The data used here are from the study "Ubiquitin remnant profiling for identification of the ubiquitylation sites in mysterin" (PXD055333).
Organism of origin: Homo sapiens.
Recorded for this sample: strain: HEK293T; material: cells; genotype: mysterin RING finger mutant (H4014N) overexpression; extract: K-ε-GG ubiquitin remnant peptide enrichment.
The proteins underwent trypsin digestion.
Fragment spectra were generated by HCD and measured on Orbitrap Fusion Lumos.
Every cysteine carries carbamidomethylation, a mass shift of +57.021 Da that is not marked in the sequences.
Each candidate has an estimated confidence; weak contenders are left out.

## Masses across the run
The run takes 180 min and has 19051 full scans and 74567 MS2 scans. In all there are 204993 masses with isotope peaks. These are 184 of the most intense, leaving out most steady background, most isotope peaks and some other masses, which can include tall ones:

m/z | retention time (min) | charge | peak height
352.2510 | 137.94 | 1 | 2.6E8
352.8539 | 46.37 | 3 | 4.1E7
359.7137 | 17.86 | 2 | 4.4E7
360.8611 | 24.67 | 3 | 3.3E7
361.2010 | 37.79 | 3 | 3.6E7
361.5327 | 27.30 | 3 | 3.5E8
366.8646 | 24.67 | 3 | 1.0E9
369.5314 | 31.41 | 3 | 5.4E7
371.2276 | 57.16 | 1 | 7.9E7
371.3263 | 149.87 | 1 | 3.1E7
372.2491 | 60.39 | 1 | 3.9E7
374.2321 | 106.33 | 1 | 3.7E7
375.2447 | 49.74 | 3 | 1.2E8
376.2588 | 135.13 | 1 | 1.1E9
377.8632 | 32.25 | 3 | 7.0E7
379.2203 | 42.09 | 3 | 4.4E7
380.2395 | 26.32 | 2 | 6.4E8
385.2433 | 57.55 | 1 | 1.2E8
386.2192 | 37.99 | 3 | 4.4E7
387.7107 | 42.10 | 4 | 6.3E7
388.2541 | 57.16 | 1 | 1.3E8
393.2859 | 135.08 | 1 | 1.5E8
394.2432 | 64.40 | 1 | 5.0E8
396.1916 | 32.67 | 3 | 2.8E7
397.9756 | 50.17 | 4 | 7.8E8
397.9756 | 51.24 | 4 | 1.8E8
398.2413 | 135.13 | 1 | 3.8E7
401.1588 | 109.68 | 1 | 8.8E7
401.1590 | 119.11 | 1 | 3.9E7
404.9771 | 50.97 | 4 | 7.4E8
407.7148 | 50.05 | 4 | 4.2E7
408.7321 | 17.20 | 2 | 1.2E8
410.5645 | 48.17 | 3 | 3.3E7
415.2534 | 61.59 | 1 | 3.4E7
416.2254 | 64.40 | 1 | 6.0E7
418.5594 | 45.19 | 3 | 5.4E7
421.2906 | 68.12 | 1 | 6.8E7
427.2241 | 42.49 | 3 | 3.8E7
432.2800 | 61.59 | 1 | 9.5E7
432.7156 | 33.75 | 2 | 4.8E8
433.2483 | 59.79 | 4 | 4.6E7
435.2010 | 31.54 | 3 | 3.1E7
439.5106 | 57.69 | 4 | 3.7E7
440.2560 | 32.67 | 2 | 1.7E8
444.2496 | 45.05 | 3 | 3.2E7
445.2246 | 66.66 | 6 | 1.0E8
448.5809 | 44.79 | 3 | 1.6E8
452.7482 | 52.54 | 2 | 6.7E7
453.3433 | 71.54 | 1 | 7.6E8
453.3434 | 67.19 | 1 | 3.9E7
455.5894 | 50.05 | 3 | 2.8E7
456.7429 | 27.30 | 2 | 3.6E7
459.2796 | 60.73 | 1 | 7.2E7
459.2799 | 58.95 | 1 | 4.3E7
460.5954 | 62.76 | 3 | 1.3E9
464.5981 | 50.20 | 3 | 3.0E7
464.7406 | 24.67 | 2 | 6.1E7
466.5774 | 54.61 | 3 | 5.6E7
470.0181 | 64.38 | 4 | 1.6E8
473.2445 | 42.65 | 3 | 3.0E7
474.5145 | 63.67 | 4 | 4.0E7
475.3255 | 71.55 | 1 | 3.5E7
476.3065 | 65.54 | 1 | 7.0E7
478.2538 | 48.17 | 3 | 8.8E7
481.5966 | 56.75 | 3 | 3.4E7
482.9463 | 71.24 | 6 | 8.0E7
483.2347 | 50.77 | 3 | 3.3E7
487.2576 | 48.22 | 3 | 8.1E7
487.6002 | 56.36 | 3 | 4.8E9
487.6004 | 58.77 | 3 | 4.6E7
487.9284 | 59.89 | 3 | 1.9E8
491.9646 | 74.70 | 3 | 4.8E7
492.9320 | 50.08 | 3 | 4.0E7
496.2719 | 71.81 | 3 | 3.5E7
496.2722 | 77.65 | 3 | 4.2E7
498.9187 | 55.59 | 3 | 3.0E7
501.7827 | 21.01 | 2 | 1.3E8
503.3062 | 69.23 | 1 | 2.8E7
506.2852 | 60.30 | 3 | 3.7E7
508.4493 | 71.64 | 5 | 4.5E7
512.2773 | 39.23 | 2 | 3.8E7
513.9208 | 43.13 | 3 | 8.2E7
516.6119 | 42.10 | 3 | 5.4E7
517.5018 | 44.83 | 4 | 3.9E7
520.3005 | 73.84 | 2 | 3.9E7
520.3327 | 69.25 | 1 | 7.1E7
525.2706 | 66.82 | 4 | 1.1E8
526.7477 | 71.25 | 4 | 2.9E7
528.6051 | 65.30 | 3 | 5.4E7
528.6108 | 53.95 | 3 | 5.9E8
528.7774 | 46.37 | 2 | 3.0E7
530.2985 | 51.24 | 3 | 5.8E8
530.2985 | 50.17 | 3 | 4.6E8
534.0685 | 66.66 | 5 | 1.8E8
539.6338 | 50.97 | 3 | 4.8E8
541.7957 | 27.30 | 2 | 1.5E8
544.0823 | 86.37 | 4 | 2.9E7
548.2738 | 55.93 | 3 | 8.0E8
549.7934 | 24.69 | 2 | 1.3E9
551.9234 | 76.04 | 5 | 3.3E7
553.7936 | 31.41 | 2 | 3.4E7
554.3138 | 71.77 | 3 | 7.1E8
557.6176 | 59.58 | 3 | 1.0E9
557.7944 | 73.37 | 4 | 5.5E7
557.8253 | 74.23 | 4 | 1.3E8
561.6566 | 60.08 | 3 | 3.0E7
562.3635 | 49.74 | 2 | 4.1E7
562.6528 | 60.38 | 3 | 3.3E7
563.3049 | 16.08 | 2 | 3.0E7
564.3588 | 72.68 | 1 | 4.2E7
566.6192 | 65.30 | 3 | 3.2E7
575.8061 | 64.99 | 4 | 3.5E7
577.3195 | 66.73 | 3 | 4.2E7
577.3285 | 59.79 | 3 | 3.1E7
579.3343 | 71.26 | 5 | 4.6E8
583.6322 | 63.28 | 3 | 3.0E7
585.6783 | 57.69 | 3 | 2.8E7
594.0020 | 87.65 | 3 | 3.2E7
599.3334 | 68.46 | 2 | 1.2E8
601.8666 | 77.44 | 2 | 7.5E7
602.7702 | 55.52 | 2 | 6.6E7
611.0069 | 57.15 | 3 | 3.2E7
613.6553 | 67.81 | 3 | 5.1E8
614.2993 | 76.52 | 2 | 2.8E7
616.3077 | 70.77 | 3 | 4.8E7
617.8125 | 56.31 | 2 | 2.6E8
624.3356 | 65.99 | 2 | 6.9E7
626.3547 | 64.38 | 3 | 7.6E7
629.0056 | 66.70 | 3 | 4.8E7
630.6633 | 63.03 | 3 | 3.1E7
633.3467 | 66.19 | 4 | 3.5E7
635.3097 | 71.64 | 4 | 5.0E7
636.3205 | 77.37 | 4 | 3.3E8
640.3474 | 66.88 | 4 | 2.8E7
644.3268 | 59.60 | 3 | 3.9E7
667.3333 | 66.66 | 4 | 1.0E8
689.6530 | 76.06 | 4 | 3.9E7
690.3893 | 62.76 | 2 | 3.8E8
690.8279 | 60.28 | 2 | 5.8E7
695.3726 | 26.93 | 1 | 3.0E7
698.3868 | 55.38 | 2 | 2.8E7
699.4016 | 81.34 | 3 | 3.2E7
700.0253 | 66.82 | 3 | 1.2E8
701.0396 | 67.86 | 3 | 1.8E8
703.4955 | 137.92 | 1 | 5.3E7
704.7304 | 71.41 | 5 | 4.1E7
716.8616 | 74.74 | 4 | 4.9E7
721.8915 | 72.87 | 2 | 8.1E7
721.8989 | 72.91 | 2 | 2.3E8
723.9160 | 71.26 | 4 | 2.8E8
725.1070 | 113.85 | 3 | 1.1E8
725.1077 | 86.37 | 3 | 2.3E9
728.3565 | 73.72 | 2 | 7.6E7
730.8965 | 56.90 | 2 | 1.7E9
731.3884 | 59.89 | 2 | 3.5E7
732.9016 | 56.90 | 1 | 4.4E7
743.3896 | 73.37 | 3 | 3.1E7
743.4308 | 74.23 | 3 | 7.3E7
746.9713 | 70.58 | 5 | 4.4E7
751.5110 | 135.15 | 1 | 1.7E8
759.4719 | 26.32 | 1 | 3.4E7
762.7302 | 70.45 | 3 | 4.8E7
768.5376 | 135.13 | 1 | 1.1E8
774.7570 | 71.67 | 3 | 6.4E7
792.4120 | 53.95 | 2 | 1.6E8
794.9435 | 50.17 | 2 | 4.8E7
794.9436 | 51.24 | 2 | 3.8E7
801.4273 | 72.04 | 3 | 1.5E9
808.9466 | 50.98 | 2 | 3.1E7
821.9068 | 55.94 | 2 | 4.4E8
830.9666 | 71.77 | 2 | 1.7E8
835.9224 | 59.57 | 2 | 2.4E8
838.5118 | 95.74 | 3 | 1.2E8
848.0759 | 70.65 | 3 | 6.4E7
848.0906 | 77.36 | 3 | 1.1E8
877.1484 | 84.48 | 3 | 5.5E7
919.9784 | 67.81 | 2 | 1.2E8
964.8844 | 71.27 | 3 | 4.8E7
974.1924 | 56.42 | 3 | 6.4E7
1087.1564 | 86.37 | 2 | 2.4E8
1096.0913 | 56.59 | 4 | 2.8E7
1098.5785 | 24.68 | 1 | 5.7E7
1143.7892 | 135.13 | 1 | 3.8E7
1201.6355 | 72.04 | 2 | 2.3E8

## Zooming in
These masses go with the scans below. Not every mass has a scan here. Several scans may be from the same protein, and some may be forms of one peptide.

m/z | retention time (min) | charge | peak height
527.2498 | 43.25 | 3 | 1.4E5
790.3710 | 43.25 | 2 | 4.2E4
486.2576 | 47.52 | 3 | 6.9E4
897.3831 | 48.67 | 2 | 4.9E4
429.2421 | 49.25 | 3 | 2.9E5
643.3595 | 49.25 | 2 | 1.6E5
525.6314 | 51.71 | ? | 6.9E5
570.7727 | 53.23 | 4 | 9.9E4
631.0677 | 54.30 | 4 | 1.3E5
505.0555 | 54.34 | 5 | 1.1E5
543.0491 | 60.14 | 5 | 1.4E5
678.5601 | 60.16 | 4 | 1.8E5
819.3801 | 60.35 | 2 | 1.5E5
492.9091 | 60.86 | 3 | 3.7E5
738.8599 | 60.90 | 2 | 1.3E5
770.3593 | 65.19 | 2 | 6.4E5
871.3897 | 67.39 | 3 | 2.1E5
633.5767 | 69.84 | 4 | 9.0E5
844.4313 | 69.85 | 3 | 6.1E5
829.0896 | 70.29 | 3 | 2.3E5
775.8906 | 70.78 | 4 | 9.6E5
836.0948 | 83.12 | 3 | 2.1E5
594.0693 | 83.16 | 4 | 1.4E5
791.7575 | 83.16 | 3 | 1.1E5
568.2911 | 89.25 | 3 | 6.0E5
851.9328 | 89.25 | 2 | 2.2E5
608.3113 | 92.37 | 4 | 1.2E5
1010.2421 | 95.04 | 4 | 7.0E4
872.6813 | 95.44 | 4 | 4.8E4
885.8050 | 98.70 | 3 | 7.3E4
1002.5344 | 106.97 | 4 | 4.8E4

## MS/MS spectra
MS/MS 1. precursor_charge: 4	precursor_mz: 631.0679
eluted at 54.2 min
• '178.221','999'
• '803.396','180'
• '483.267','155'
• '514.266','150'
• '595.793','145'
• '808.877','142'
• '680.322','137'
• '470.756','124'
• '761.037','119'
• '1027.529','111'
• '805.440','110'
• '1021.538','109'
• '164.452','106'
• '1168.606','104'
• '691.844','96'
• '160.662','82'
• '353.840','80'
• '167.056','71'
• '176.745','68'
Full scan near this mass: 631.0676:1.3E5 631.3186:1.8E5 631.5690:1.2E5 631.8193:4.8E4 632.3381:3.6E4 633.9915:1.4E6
Peaks accounted for:
* 470.756 = y7++
* 483.267 = y4
* 514.266 = y8++
* 595.793 = y9++
* 680.322 = b16+++
* 803.396 = y19+++
* 1021.538 = b9
* 1027.529 = y8
* 1168.606 = b10
Shortlist:
1) IKEIHDGLDFYYSSK(gg)QHAQK (prob. 0.90)
From: 60S ribosomal export protein NMD3 (NMD3, Q96D46)

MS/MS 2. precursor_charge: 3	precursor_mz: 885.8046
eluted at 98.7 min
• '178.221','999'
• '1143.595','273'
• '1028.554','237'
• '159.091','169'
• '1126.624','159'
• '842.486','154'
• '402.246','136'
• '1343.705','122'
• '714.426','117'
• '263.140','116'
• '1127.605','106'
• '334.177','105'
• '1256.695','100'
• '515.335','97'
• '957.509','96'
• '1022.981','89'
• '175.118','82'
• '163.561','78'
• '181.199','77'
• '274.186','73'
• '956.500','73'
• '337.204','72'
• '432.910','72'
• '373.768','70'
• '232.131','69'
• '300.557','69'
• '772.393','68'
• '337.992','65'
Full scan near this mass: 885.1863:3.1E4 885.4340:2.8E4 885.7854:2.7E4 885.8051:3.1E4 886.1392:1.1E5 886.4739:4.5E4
Peaks accounted for:
* 159.091 = immonium W
* 175.118 = y1
* 274.186 = y2
* 402.246 = y3
* 515.335 = y4
* 714.426 = y6
* 772.393 = b8
* 842.486 = y7
* 956.500 = b10
* 1028.554 = y8
* 1126.624 = b12
* 1127.605 = b21++
* 1143.595 = y9
* 1256.695 = y10
* 1343.705 = y11
Shortlist:
1) GISGSAGK(gg)ALAVWSLDWQQALQVR (prob. 0.99)
From: Guanine nucleotide-binding protein subunit beta-like protein 1 (GNB1L, Q9BYB4)

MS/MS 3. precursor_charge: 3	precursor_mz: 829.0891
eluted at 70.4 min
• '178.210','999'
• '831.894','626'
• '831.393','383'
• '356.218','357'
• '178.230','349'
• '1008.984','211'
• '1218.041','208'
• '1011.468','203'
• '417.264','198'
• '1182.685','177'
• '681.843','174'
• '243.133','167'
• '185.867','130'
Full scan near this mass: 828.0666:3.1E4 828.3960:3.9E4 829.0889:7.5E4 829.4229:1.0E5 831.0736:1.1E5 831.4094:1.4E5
Peaks accounted for:
* 243.133 = b2
* 356.218 = b3
* 831.393 = y13++
* 831.894 = y13++ M+1
* 1008.984 = y17++
Shortlist:
1) ELLILQGGPPQSCTDVK(gg)TQMR (prob. 0.60)
2) none of these (prob. 0.40)
From: Transport and Golgi organization protein 6 homolog (TANGO6, Q9C0B7), if the peptide is right

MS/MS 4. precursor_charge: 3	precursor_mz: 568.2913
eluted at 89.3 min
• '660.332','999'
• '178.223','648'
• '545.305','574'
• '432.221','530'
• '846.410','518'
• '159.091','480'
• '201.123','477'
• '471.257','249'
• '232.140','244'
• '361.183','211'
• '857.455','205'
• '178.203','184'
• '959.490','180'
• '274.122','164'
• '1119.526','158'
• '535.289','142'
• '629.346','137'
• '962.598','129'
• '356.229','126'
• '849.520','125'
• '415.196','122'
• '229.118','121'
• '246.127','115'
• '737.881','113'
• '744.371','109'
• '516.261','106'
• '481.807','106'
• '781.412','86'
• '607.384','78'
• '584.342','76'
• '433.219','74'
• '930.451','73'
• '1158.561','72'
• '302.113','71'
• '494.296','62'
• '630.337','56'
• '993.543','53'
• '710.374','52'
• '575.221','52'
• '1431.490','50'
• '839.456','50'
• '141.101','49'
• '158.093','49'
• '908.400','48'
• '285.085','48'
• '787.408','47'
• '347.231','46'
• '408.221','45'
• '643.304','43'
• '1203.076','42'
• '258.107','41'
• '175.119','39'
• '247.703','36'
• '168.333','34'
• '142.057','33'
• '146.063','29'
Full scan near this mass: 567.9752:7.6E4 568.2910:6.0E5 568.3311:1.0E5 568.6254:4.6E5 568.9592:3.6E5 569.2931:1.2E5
Peaks accounted for:
* 158.093 = y1-NH3
* 159.091 = immonium W
* 175.119 = y1
* 201.123 = a2
* 229.118 = b2
* 232.140 = y2
* 246.127 = internal LC-CO
* 258.107 = internal AEG
* 274.122 = internal LC
* 302.113 = internal WD
* 356.229 = internal LK(gg)
* 361.183 = y3
* 415.196 = y4-NH3
* 432.221 = y4
* 471.257 = b3
* 516.261 = internal K(gg)LC
* 545.305 = y5
* 584.342 = b4
* 629.346 = internal LK(gg)LC
* 643.304 = y6-NH3
* 660.332 = y6
* 737.881 = y11++
* 744.371 = b5
* 846.410 = y7
* 857.455 = b6
* 959.490 = y8
* 1119.526 = y9
* 1158.561 = b8
Shortlist:
1) DLK(gg)LCLWDLAEGR (prob. 0.99)
From: Guanine nucleotide-binding protein subunit beta-like protein 1 (GNB1L, Q9BYB4)

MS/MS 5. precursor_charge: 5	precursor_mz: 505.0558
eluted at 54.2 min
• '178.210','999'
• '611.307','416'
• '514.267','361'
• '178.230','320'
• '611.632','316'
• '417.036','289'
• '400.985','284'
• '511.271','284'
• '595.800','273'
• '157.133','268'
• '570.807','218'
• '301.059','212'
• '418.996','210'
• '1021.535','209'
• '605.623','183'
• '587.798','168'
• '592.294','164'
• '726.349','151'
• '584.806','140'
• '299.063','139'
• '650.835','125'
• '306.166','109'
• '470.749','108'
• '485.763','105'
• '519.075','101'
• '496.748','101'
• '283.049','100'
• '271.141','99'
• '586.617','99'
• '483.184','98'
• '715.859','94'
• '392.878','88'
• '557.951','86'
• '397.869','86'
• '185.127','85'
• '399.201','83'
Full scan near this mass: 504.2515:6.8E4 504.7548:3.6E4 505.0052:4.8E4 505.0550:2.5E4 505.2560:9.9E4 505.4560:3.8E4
The same neutral mass as scan 1, at another charge and at about the same time. A modification may sit on another residue here, which would move the fragments between the two sites. Shared peaks include scan 1's b9, y7++, y8++ and y9++.
Peaks accounted for:
* 470.749 = y7++
* 511.271 = b9++
* 514.267 = y8++
* 584.806 = b10++
* 595.800 = y9++
* 1021.535 = b9
Shortlist:
1) IKEIHDGLDFYYSSKQHAQK(gg) (prob. 0.50)
2) IKEIHDGLDFYYSSK(gg)QHAQK (prob. 0.35)
Localization is not certain.
From: 60S ribosomal export protein NMD3 (NMD3, Q96D46)

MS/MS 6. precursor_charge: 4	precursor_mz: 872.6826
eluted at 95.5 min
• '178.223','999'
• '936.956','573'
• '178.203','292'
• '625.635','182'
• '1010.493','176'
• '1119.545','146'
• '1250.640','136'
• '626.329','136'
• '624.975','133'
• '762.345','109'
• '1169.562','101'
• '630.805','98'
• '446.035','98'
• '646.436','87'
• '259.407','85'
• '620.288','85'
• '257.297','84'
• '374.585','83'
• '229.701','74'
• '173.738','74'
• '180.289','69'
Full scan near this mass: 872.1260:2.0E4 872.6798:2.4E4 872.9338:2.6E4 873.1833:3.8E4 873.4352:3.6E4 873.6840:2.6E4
Peaks accounted for:
* 624.975 = y15+++
* 630.805 = y10++
* 762.345 = b7-H2O
* 936.956 = y15++
* 1010.493 = y16++
* 1119.545 = y18++
* 1250.640 = b11
Shortlist:
1) EEAAEHIPLLFFAFPSAK(gg)DPTWEDRFPGR (prob. 0.60)
2) none of these (prob. 0.40)
From: All-trans-retinol 13,14-reductase (RETSAT, Q6NUM9), if the peptide is right

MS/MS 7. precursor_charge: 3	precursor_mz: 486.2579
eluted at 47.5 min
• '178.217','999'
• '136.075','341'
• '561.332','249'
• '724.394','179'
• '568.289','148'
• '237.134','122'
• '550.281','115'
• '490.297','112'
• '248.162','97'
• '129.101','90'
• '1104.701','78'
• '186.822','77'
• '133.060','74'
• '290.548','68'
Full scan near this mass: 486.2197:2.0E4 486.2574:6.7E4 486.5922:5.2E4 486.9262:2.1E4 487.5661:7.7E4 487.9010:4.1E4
Peaks accounted for:
* 129.101 = y1-H2O
* 136.075 = immonium Y
* 237.134 = b2
* 248.162 = y2
* 490.297 = y3
* 561.332 = y4
* 568.289 = b5-H2O
* 724.394 = y5
Shortlist:
1) HVFTTFYAK(gg)TK (prob. 0.99)
From: Transmembrane protein 70, mitochondrial (TMEM70, Q9BUB7)

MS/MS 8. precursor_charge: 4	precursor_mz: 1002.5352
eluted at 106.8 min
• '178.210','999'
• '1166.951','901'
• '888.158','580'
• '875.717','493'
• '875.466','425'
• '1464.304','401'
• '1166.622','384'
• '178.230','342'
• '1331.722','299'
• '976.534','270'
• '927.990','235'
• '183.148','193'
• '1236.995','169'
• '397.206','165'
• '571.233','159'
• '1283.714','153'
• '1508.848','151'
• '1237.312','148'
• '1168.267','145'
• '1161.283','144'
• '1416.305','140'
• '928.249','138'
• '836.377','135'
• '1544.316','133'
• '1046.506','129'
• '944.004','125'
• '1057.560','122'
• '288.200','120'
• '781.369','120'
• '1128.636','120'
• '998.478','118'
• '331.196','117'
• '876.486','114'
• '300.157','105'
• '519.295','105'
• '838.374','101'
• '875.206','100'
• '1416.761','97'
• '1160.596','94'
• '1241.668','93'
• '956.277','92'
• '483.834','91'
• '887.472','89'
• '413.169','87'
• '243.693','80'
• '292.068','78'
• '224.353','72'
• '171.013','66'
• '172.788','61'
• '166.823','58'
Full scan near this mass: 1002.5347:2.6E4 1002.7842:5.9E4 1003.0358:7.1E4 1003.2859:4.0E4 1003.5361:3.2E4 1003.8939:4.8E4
Peaks accounted for:
* 288.200 = y2
* 300.157 = b3
* 397.206 = b4
* 413.169 = internal PEGE
* 571.233 = internal PEGEAS
* 888.158 = y21+++
* 944.004 = y14++
* 976.534 = y24+++
* 1128.636 = y8
* 1166.622 = y30+++
* 1166.951 = y30+++ M+1
* 1331.722 = y21++
* 1464.304 = y24++
Shortlist:
1) ADIPLPEGEASPPAPPLKQVLEMQEQLQK(gg)LEVELR (prob. 0.50)
2) ADIPLPEGEASPPAPPLK(gg)QVLEMQEQLQKLEVELR (prob. 0.10)
3) none of these (prob. 0.40)
Localization is not certain.
From: V-type proton ATPase 116 kDa subunit a 2 (ATP6V0A2, Q9Y487), if the peptide is right

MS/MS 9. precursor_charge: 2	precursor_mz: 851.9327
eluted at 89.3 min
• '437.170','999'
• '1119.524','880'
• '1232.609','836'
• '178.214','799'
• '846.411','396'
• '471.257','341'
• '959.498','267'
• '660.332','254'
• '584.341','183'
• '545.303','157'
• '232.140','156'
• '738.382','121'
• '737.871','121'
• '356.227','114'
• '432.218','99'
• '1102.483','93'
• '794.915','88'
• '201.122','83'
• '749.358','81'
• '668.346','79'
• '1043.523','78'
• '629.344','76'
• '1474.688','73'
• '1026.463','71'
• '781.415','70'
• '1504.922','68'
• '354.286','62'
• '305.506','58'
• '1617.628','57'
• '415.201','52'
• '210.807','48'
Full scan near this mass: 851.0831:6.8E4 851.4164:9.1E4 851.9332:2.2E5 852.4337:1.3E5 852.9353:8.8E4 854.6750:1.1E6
The same neutral mass as scan 4, at another charge and at about the same time. Shared peaks include that scan's y2, y4, y5, y6, y7, y8, y9 and y11++.
Peaks accounted for:
* 201.122 = a2
* 232.140 = y2
* 356.227 = internal LK(gg)
* 432.218 = y4
* 471.257 = b3
* 545.303 = y5
* 584.341 = b4
* 629.344 = internal LK(gg)LC
* 660.332 = y6
* 737.871 = y11++
* 846.411 = y7
* 959.498 = y8
* 1119.524 = y9
* 1232.609 = y10
Shortlist:
1) DLK(gg)LCLWDLAEGR (prob. 0.99)
From: Guanine nucleotide-binding protein subunit beta-like protein 1 (GNB1L, Q9BYB4)

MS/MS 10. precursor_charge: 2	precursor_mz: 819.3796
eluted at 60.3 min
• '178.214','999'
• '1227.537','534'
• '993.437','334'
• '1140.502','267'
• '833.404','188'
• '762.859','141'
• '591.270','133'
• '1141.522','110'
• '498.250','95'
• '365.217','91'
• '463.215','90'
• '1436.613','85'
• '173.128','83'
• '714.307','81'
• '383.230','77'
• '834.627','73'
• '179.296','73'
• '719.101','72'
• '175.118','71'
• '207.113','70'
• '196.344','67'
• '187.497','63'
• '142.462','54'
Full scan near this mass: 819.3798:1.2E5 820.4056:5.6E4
Peaks accounted for:
* 175.118 = y1
* 463.215 = y3
* 498.250 = b5
* 591.270 = y4
* 833.404 = y5
* 993.437 = y6
* 1140.502 = y7
* 1227.537 = y8
Shortlist:
1) (pyro)-QVSISFCK(gg)QCQR (prob. 0.99)
From: 60S ribosomal export protein NMD3 (NMD3, Q96D46)

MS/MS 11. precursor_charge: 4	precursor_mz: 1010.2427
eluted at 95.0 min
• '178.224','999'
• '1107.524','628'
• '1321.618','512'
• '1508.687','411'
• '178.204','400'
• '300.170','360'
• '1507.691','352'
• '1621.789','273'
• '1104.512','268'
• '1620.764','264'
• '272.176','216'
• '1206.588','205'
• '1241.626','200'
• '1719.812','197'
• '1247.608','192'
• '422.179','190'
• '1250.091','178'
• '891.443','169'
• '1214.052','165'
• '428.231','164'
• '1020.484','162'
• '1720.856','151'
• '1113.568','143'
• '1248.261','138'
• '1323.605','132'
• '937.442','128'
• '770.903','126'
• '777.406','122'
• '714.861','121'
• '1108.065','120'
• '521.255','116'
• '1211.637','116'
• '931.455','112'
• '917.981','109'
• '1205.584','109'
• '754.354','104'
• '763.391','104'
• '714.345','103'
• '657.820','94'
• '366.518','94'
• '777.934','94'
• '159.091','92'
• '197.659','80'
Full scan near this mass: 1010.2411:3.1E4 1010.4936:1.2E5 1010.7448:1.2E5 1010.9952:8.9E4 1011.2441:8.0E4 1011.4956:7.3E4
Peaks accounted for:
* 159.091 = immonium W
* 272.176 = a2
* 300.170 = b2
* 422.179 = y3
* 428.231 = b3
* 521.255 = y4
* 657.820 = b11++
* 714.345 = b12++
* 754.354 = y11++
* 763.391 = y5
* 770.903 = b13++
* 891.443 = y6
* 1020.484 = y7
* 1107.524 = y8
* 1206.588 = y9
* 1214.052 = y20++
* 1321.618 = y10
* 1507.691 = y11
* 1508.687 = y11 M+1
* 1620.764 = y12
Shortlist:
1) LWQADCSSRPLLLAGYEDGSVVLWDVSEQK(gg)VCSR (prob. 0.90)
From: Guanine nucleotide-binding protein subunit beta-like protein 1 (GNB1L, Q9BYB4)

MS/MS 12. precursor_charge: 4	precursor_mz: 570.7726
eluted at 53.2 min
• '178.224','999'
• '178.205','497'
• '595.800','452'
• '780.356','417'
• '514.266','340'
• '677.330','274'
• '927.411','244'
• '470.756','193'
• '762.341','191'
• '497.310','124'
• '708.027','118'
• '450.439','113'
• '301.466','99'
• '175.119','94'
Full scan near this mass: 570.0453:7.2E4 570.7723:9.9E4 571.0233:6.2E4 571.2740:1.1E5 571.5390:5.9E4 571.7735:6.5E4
Compared with scan 1, the neutral mass is about 241.18 Da lighter. Shared peaks include that scan's y7++, y8++ and y9++. Shifted by that mass: that scan's b9 to 780.356 (b7 here), b10 to 927.411 (b8 here).
Peaks accounted for:
* 470.756 = y7++
* 514.266 = y8++
* 595.800 = y9++
* 677.330 = y10++
* 762.341 = b7-H2O
* 780.356 = b7
* 927.411 = b8
Shortlist:
1) EIHDGLDFYYSSK(gg)QHAQK (prob. 0.70)
2) EIHDGLDFYYSSKQHAQK(gg) (prob. 0.20)
Localization is not certain.
From: 60S ribosomal export protein NMD3 (NMD3, Q96D46)

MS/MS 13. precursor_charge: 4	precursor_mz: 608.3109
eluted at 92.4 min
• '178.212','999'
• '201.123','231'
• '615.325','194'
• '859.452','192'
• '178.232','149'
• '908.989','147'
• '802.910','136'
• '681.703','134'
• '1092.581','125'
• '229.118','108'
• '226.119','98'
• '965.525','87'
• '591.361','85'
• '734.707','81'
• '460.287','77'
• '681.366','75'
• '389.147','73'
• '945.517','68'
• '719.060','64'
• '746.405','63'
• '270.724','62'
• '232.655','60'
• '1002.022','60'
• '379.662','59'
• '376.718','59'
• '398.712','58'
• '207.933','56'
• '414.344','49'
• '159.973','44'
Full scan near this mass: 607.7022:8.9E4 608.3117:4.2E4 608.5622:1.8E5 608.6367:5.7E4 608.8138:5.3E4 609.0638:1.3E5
Peaks accounted for:
* 201.123 = a2
* 226.119 = internal PQ
* 229.118 = b2
* 389.147 = b3
* 460.287 = y4
* 615.325 = y9++
* 681.366 = y16+++
* 681.703 = y16+++ M+1
* 734.707 = y17+++
* 802.910 = y12++
* 859.452 = y13++
* 908.989 = y14++
* 945.517 = y7
* 1092.581 = y8
Shortlist:
1) DICPQVLDLFHFQDK(gg)LTAR (prob. 0.99)
From: Transport and Golgi organization protein 6 homolog (TANGO6, Q9C0B7)

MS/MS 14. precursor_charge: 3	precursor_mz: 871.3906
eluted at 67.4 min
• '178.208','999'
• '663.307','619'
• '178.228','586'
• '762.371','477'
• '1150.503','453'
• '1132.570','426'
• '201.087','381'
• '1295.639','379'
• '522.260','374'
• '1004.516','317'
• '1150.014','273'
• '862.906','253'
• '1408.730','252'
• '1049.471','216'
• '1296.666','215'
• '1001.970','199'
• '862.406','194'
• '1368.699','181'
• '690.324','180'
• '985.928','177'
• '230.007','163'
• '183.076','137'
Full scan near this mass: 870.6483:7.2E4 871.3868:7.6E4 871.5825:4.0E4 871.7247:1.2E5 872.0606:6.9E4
Peaks accounted for:
* 183.076 = b2-H2O
* 201.087 = b2
* 663.307 = y6
* 762.371 = y7
* 862.406 = y14++
* 862.906 = y14++ M+1
* 1004.516 = y8
* 1132.570 = y9
* 1150.014 = y19++
* 1295.639 = y10
* 1408.730 = y11
Shortlist:
1) EAISDEDEDEALYQK(gg)VSSEQGR (prob. 0.90)
From: Transport and Golgi organization protein 6 homolog (TANGO6, Q9C0B7)

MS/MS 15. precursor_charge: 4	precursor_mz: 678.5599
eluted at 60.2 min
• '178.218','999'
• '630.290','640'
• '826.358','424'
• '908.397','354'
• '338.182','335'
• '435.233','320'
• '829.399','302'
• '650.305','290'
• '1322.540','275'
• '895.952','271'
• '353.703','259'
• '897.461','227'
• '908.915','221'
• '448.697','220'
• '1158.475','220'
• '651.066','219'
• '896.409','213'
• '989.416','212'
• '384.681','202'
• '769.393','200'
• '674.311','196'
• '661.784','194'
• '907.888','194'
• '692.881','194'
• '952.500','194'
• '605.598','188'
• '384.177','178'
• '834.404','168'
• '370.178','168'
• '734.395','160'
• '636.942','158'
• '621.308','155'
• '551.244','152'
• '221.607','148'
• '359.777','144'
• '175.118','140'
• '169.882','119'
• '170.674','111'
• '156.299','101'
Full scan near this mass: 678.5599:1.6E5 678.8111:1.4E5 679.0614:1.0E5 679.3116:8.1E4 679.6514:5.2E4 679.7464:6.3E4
Peaks accounted for:
* 175.118 = y1
* 338.182 = y2
* 384.177 = y5++
* 448.697 = y6++
* 551.244 = y12+++
* 605.598 = y13+++
* 621.308 = b4
* 630.290 = y4
* 674.311 = parent-NH3++++
* 734.395 = b5
* 826.358 = y12++
* 897.461 = b6
* 907.888 = y13++
* 908.397 = y13++ M+1
* 989.416 = y14++
* 1158.475 = y8
Shortlist:
1) (ac)-AHK(gg)QIYYSDKYFDEHYEYR (prob. 0.99)
From: Cyclin-dependent kinases regulatory subunit 2 (CKS2, P33552)

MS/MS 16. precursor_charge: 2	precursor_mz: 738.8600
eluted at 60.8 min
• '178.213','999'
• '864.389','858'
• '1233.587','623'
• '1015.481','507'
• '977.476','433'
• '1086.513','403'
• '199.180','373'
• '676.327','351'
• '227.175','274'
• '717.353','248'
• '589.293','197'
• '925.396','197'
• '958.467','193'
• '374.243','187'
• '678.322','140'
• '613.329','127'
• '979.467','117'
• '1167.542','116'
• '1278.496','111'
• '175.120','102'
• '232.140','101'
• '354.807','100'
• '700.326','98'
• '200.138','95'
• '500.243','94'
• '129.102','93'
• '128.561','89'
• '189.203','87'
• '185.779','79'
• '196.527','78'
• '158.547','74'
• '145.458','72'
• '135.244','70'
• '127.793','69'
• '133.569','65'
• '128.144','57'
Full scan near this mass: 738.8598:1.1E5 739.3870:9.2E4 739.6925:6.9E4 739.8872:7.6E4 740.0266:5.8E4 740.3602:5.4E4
Peaks accounted for:
* 175.120 = y1
* 500.243 = b4
* 613.329 = b5
* 676.327 = y5
* 864.389 = y7
* 977.476 = y8
Shortlist:
1) ADAK(gg)LGMPMCLR (prob. 0.90)
From: Guanine nucleotide-binding protein subunit beta-like protein 1 (GNB1L, Q9BYB4)

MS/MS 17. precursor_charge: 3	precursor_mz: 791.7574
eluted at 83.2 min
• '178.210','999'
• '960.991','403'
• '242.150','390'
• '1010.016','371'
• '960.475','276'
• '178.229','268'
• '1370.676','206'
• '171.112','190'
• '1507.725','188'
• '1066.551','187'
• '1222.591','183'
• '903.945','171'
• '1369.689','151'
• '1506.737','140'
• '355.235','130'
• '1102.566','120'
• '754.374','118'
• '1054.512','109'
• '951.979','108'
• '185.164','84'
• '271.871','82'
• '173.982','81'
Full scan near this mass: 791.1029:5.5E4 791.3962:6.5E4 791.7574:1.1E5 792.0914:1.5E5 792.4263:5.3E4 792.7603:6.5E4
Peaks accounted for:
* 171.112 = b2
* 242.150 = b3
* 355.235 = b4
* 903.945 = y14++
* 951.979 = y15-NH3++
* 960.475 = y15++
* 1010.016 = y16++
* 1066.551 = y17++
* 1222.591 = y9
* 1369.689 = y10
* 1506.737 = y11
Shortlist:
1) GLALVLSNVHFTGEK(gg)ELEFR (prob. 0.90)
From: Caspase-2 (CASP2, P42575)

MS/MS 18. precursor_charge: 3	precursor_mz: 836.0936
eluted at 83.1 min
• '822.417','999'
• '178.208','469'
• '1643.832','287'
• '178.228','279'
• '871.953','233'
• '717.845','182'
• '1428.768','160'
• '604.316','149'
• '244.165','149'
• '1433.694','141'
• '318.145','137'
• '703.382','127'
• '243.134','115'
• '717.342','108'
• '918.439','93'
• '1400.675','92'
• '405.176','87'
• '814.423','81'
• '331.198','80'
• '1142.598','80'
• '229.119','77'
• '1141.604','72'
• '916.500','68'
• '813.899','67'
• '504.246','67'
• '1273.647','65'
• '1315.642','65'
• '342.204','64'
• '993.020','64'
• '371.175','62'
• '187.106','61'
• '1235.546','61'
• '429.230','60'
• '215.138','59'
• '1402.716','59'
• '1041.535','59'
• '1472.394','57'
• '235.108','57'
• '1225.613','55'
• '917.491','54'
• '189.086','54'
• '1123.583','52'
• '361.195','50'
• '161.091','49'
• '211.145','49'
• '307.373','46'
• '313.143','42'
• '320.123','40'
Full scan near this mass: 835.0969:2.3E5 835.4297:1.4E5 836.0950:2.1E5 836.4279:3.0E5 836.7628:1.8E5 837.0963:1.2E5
Peaks accounted for:
* 161.091 = a2
* 189.086 = b2
* 211.145 = internal PI
* 215.138 = internal EI-CO
* 229.119 = internal VE
* 235.108 = internal FS
* 243.134 = internal EI
* 244.165 = y2
* 318.145 = b3-H2O
* 331.198 = y3
* 342.204 = internal VEI
* 371.175 = internal PIC
* 405.176 = b4-H2O
* 504.246 = b5-H2O
* 604.316 = y5
* 703.382 = y6
* 717.342 = y11++
* 717.845 = y11++ M+1
* 813.899 = y13-NH3++
* 822.417 = y13++
* 871.953 = y14++
* 916.500 = y8
* 993.020 = y16++
* 1273.647 = y10
* 1433.694 = y11
* 1643.832 = y13
Shortlist:
1) STFSVEIVPICK(gg)DNVVCLSPK (prob. 0.99)
From: 60S ribosomal export protein NMD3 (NMD3, Q96D46)

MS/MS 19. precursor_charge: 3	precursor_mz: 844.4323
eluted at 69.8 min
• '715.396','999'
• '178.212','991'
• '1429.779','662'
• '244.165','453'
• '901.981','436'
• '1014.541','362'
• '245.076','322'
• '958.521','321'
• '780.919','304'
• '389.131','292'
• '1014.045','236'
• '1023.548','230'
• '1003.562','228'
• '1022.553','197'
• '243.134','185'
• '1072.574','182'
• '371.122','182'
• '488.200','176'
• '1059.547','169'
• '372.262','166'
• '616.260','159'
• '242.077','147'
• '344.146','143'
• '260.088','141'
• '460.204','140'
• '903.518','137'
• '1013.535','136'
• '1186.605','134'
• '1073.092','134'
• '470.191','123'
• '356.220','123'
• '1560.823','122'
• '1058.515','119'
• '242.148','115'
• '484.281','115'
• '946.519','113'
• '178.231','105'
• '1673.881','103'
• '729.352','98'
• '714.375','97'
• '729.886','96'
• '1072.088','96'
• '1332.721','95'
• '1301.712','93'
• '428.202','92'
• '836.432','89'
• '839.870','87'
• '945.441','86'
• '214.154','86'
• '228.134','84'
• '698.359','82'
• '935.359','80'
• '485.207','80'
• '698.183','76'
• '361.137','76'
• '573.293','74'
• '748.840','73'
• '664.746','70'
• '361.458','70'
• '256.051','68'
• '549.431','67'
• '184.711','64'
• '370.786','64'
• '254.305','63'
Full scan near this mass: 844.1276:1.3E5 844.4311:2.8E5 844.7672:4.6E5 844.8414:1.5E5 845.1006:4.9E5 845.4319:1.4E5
Peaks accounted for:
* 214.154 = internal QI-CO
* 228.134 = internal VQ
* 242.077 = b3-H2O
* 242.148 = internal QI
* 243.134 = internal LE
* 244.165 = y2
* 245.076 = internal DE
* 260.088 = b3
* 344.146 = internal DEV
* 356.220 = internal ILE
* 361.137 = a4
* 371.122 = b4-H2O
* 372.262 = y3
* 389.131 = b4
* 460.204 = a5
* 470.191 = b5-H2O
* 484.281 = internal QILE
* 488.200 = b5
* 616.260 = b6
* 714.375 = internal PSK(gg)TSV
* 715.396 = y12++
* 729.352 = b7
* 780.919 = y13++
* 836.432 = y14-H2O++
* 901.981 = y15++
* 958.521 = y16++
* 1003.562 = y9
* 1013.535 = y17-H2O++
* 1014.045 = y17-NH3++
* 1014.541 = y17-NH3++ M+1
* 1022.553 = y17++
* 1072.088 = y18++
* 1332.721 = y11
* 1429.779 = y12
* 1560.823 = y13
Shortlist:
1) GSDEVQILEMPSK(gg)TSVCALKPK (prob. 0.99)
From: Guanine nucleotide-binding protein subunit beta-like protein 1 (GNB1L, Q9BYB4)

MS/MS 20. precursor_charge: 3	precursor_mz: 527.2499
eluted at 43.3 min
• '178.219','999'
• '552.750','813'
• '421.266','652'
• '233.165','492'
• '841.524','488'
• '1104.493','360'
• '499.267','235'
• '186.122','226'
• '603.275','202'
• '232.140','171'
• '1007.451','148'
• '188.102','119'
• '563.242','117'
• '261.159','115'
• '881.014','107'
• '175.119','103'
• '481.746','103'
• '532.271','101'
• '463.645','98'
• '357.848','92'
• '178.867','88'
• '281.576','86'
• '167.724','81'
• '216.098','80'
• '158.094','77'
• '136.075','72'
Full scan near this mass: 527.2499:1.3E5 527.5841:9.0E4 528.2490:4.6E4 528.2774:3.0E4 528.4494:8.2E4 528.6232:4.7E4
Peaks accounted for:
* 158.094 = y1-NH3
* 175.119 = y1
* 188.102 = internal NT-CO
* 216.098 = internal NT
* 232.140 = y2
* 233.165 = a2
* 261.159 = b2
* 552.750 = y9++
* 563.242 = y5
* 603.275 = y10++
* 1104.493 = y9
Shortlist:
1) FLNTPSDK(gg)SEDGR (prob. 0.99)
From: Transmembrane protein 70, mitochondrial (TMEM70, Q9BUB7)

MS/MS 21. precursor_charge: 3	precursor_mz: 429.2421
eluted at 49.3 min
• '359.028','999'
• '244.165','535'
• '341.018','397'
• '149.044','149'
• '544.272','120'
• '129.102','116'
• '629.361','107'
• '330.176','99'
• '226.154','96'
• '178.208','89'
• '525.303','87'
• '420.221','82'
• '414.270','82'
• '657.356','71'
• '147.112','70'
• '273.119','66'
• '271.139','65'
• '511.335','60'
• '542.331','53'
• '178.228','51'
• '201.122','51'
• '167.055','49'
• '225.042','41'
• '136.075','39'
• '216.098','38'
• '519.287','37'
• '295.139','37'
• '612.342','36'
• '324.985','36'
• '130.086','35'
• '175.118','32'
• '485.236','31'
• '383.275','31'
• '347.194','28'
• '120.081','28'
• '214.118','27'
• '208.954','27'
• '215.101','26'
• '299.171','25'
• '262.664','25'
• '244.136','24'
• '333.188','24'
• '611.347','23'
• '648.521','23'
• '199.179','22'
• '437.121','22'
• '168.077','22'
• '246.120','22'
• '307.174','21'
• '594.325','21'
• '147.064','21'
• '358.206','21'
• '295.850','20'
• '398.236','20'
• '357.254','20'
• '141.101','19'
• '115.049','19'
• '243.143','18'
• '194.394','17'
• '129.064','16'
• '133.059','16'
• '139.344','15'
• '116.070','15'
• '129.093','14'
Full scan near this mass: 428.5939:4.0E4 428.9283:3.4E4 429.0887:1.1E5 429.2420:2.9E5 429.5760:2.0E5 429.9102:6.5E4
Peaks accounted for:
* 129.102 = y1-H2O
* 130.086 = y1-NH3
* 147.112 = y1
* 226.154 = y2-H2O
* 244.165 = y2
* 273.119 = internal SQG
* 299.171 = internal QGI
* 330.176 = b2
* 357.254 = y3
* 414.270 = y4
* 525.303 = y5-NH3
* 542.331 = y5
* 544.272 = b4
* 611.347 = y6-H2O
* 612.342 = y6-NH3
* 629.361 = y6
* 657.356 = b5
Shortlist:
1) SK(gg)VDISQGIPK (prob. 0.99)
From: 60S ribosomal export protein NMD3 (NMD3, Q96D46)

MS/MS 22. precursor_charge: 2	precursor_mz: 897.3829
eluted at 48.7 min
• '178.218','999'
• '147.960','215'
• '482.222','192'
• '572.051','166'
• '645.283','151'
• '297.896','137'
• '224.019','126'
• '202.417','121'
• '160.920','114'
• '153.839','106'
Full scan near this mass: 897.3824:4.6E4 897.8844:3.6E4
Peaks accounted for:
* 482.222 = y3
* 645.283 = y4
Shortlist:
1) TSEMNTDK(gg)QYFCR (prob. 0.60)
2) none of these (prob. 0.40)
From: 60S ribosomal export protein NMD3 (NMD3, Q96D46), if the peptide is right

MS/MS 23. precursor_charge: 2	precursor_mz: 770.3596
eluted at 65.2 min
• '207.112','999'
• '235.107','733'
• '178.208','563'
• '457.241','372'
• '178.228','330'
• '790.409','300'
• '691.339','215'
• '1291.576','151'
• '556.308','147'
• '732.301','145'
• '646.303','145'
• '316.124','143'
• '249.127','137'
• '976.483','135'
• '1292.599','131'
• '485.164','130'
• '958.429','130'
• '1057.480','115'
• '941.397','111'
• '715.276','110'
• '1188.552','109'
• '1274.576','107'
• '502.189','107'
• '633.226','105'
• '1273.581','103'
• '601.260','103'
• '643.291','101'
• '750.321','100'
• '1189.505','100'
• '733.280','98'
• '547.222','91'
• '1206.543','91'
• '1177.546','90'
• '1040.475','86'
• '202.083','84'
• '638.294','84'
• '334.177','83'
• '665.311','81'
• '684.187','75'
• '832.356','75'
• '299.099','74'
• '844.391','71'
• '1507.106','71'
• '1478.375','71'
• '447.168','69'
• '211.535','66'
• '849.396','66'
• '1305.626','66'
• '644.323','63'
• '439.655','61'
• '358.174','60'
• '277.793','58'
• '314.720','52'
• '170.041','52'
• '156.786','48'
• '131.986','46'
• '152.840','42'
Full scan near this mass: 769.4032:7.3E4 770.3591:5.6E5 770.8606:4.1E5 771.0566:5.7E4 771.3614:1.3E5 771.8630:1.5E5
Peaks accounted for:
* 202.083 = internal SN
* 207.112 = a2
* 235.107 = b2
* 249.127 = y2
* 316.124 = internal SNN
* 334.177 = b3
* 358.174 = internal DK(gg)
* 447.168 = internal SNNM
* 457.241 = internal VDK(gg)
* 547.222 = y5-NH3
* 556.308 = internal VDK(gg)V
* 646.303 = b11++
* 691.339 = b5
* 732.301 = y7-H2O
* 733.280 = y7-NH3
* 750.321 = y7
* 790.409 = b6
* 832.356 = y8-NH3
* 976.483 = b8
* 1177.546 = b10
* 1188.552 = y10-H2O
* 1189.505 = y10-NH3
* 1206.543 = y10
* 1273.581 = b11-H2O
* 1274.576 = b11-NH3
* 1291.576 = b11
* 1305.626 = y11
Shortlist:
1) SFVDK(gg)VGESNNMV (prob. 0.99)
From: Vesicle transport protein GOT1B (GOLT1B, Q9Y3E0)

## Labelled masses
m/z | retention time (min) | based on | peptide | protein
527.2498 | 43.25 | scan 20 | FLNTPSDK(gg)SEDGR | TMEM70
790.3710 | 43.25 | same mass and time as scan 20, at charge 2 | FLNTPSDK(gg)SEDGR | TMEM70
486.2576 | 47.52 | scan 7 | HVFTTFYAK(gg)TK | TMEM70
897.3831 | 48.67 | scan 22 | TSEMNTDK(gg)QYFCR (uncertain) | NMD3, if the peptide is right
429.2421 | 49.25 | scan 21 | SK(gg)VDISQGIPK | NMD3
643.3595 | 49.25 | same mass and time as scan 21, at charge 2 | SK(gg)VDISQGIPK | NMD3
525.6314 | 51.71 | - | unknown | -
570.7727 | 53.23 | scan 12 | EIHDGLDFYYSSK(gg)QHAQK (site uncertain) | NMD3
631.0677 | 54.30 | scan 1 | IKEIHDGLDFYYSSK(gg)QHAQK | NMD3
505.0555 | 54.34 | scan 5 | IKEIHDGLDFYYSSKQHAQK(gg) (site uncertain) | NMD3
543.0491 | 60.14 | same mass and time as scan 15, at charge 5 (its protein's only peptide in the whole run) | (ac)-AHK(gg)QIYYSDKYFDEHYEYR | CKS2 (rests on one peptide)
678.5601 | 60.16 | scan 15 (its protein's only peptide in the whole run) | (ac)-AHK(gg)QIYYSDKYFDEHYEYR | CKS2 (rests on one peptide)
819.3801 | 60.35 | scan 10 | (pyro)-QVSISFCK(gg)QCQR | NMD3
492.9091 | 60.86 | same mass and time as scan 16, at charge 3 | ADAK(gg)LGMPMCLR | GNB1L
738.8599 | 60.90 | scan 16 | ADAK(gg)LGMPMCLR | GNB1L
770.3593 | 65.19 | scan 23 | SFVDK(gg)VGESNNMV | GOLT1B
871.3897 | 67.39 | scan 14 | EAISDEDEDEALYQK(gg)VSSEQGR | TANGO6
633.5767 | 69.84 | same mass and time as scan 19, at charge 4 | GSDEVQILEMPSK(gg)TSVCALKPK | GNB1L
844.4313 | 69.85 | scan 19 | GSDEVQILEMPSK(gg)TSVCALKPK | GNB1L
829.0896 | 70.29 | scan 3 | ELLILQGGPPQSCTDVK(gg)TQMR (uncertain) | TANGO6, if the peptide is right
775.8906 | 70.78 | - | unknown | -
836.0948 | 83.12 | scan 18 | STFSVEIVPICK(gg)DNVVCLSPK | NMD3
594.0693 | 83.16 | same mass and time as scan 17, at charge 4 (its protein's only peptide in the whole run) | GLALVLSNVHFTGEK(gg)ELEFR | CASP2 (rests on one peptide)
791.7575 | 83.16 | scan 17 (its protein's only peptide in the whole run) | GLALVLSNVHFTGEK(gg)ELEFR | CASP2 (rests on one peptide)
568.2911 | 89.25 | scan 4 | DLK(gg)LCLWDLAEGR | GNB1L
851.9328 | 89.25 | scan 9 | DLK(gg)LCLWDLAEGR | GNB1L
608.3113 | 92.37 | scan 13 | DICPQVLDLFHFQDK(gg)LTAR | TANGO6
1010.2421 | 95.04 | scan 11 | LWQADCSSRPLLLAGYEDGSVVLWDVSEQK(gg)VCSR | GNB1L
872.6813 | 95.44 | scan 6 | EEAAEHIPLLFFAFPSAK(gg)DPTWEDRFPGR (uncertain) | RETSAT, if the peptide is right
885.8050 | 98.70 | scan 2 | GISGSAGK(gg)ALAVWSLDWQQALQVR | GNB1L
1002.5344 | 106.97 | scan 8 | ADIPLPEGEASPPAPPLKQVLEMQEQLQK(gg)LEVELR (uncertain) | ATP6V0A2, if the peptide is right

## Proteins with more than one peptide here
- Scans 1, 5, 10, 12, 18 and 21: 5 peptides of 60S ribosomal export protein NMD3 (NMD3, Q96D46). These scans cover residues 38-60, 188-207 and 240-260 of its 503 residues. Scan 22 may belong here too.
- Scans 2, 4, 9, 11, 16 and 19: 5 peptides of Guanine nucleotide-binding protein subunit beta-like protein 1 (GNB1L, Q9BYB4). These scans cover residues 89-101, 136-203 and 223-246 of its 327 residues.
- Scans 7 and 20: 2 peptides of Transmembrane protein 70, mitochondrial (TMEM70, Q9BUB7). These scans cover residues 81-93 and 207-217 of its 260 residues.
- Scans 13 and 14: 2 peptides of Transport and Golgi organization protein 6 homolog (TANGO6, Q9C0B7). These scans cover residues 373-391 and 553-574 of its 1094 residues. Scan 3 may belong here too.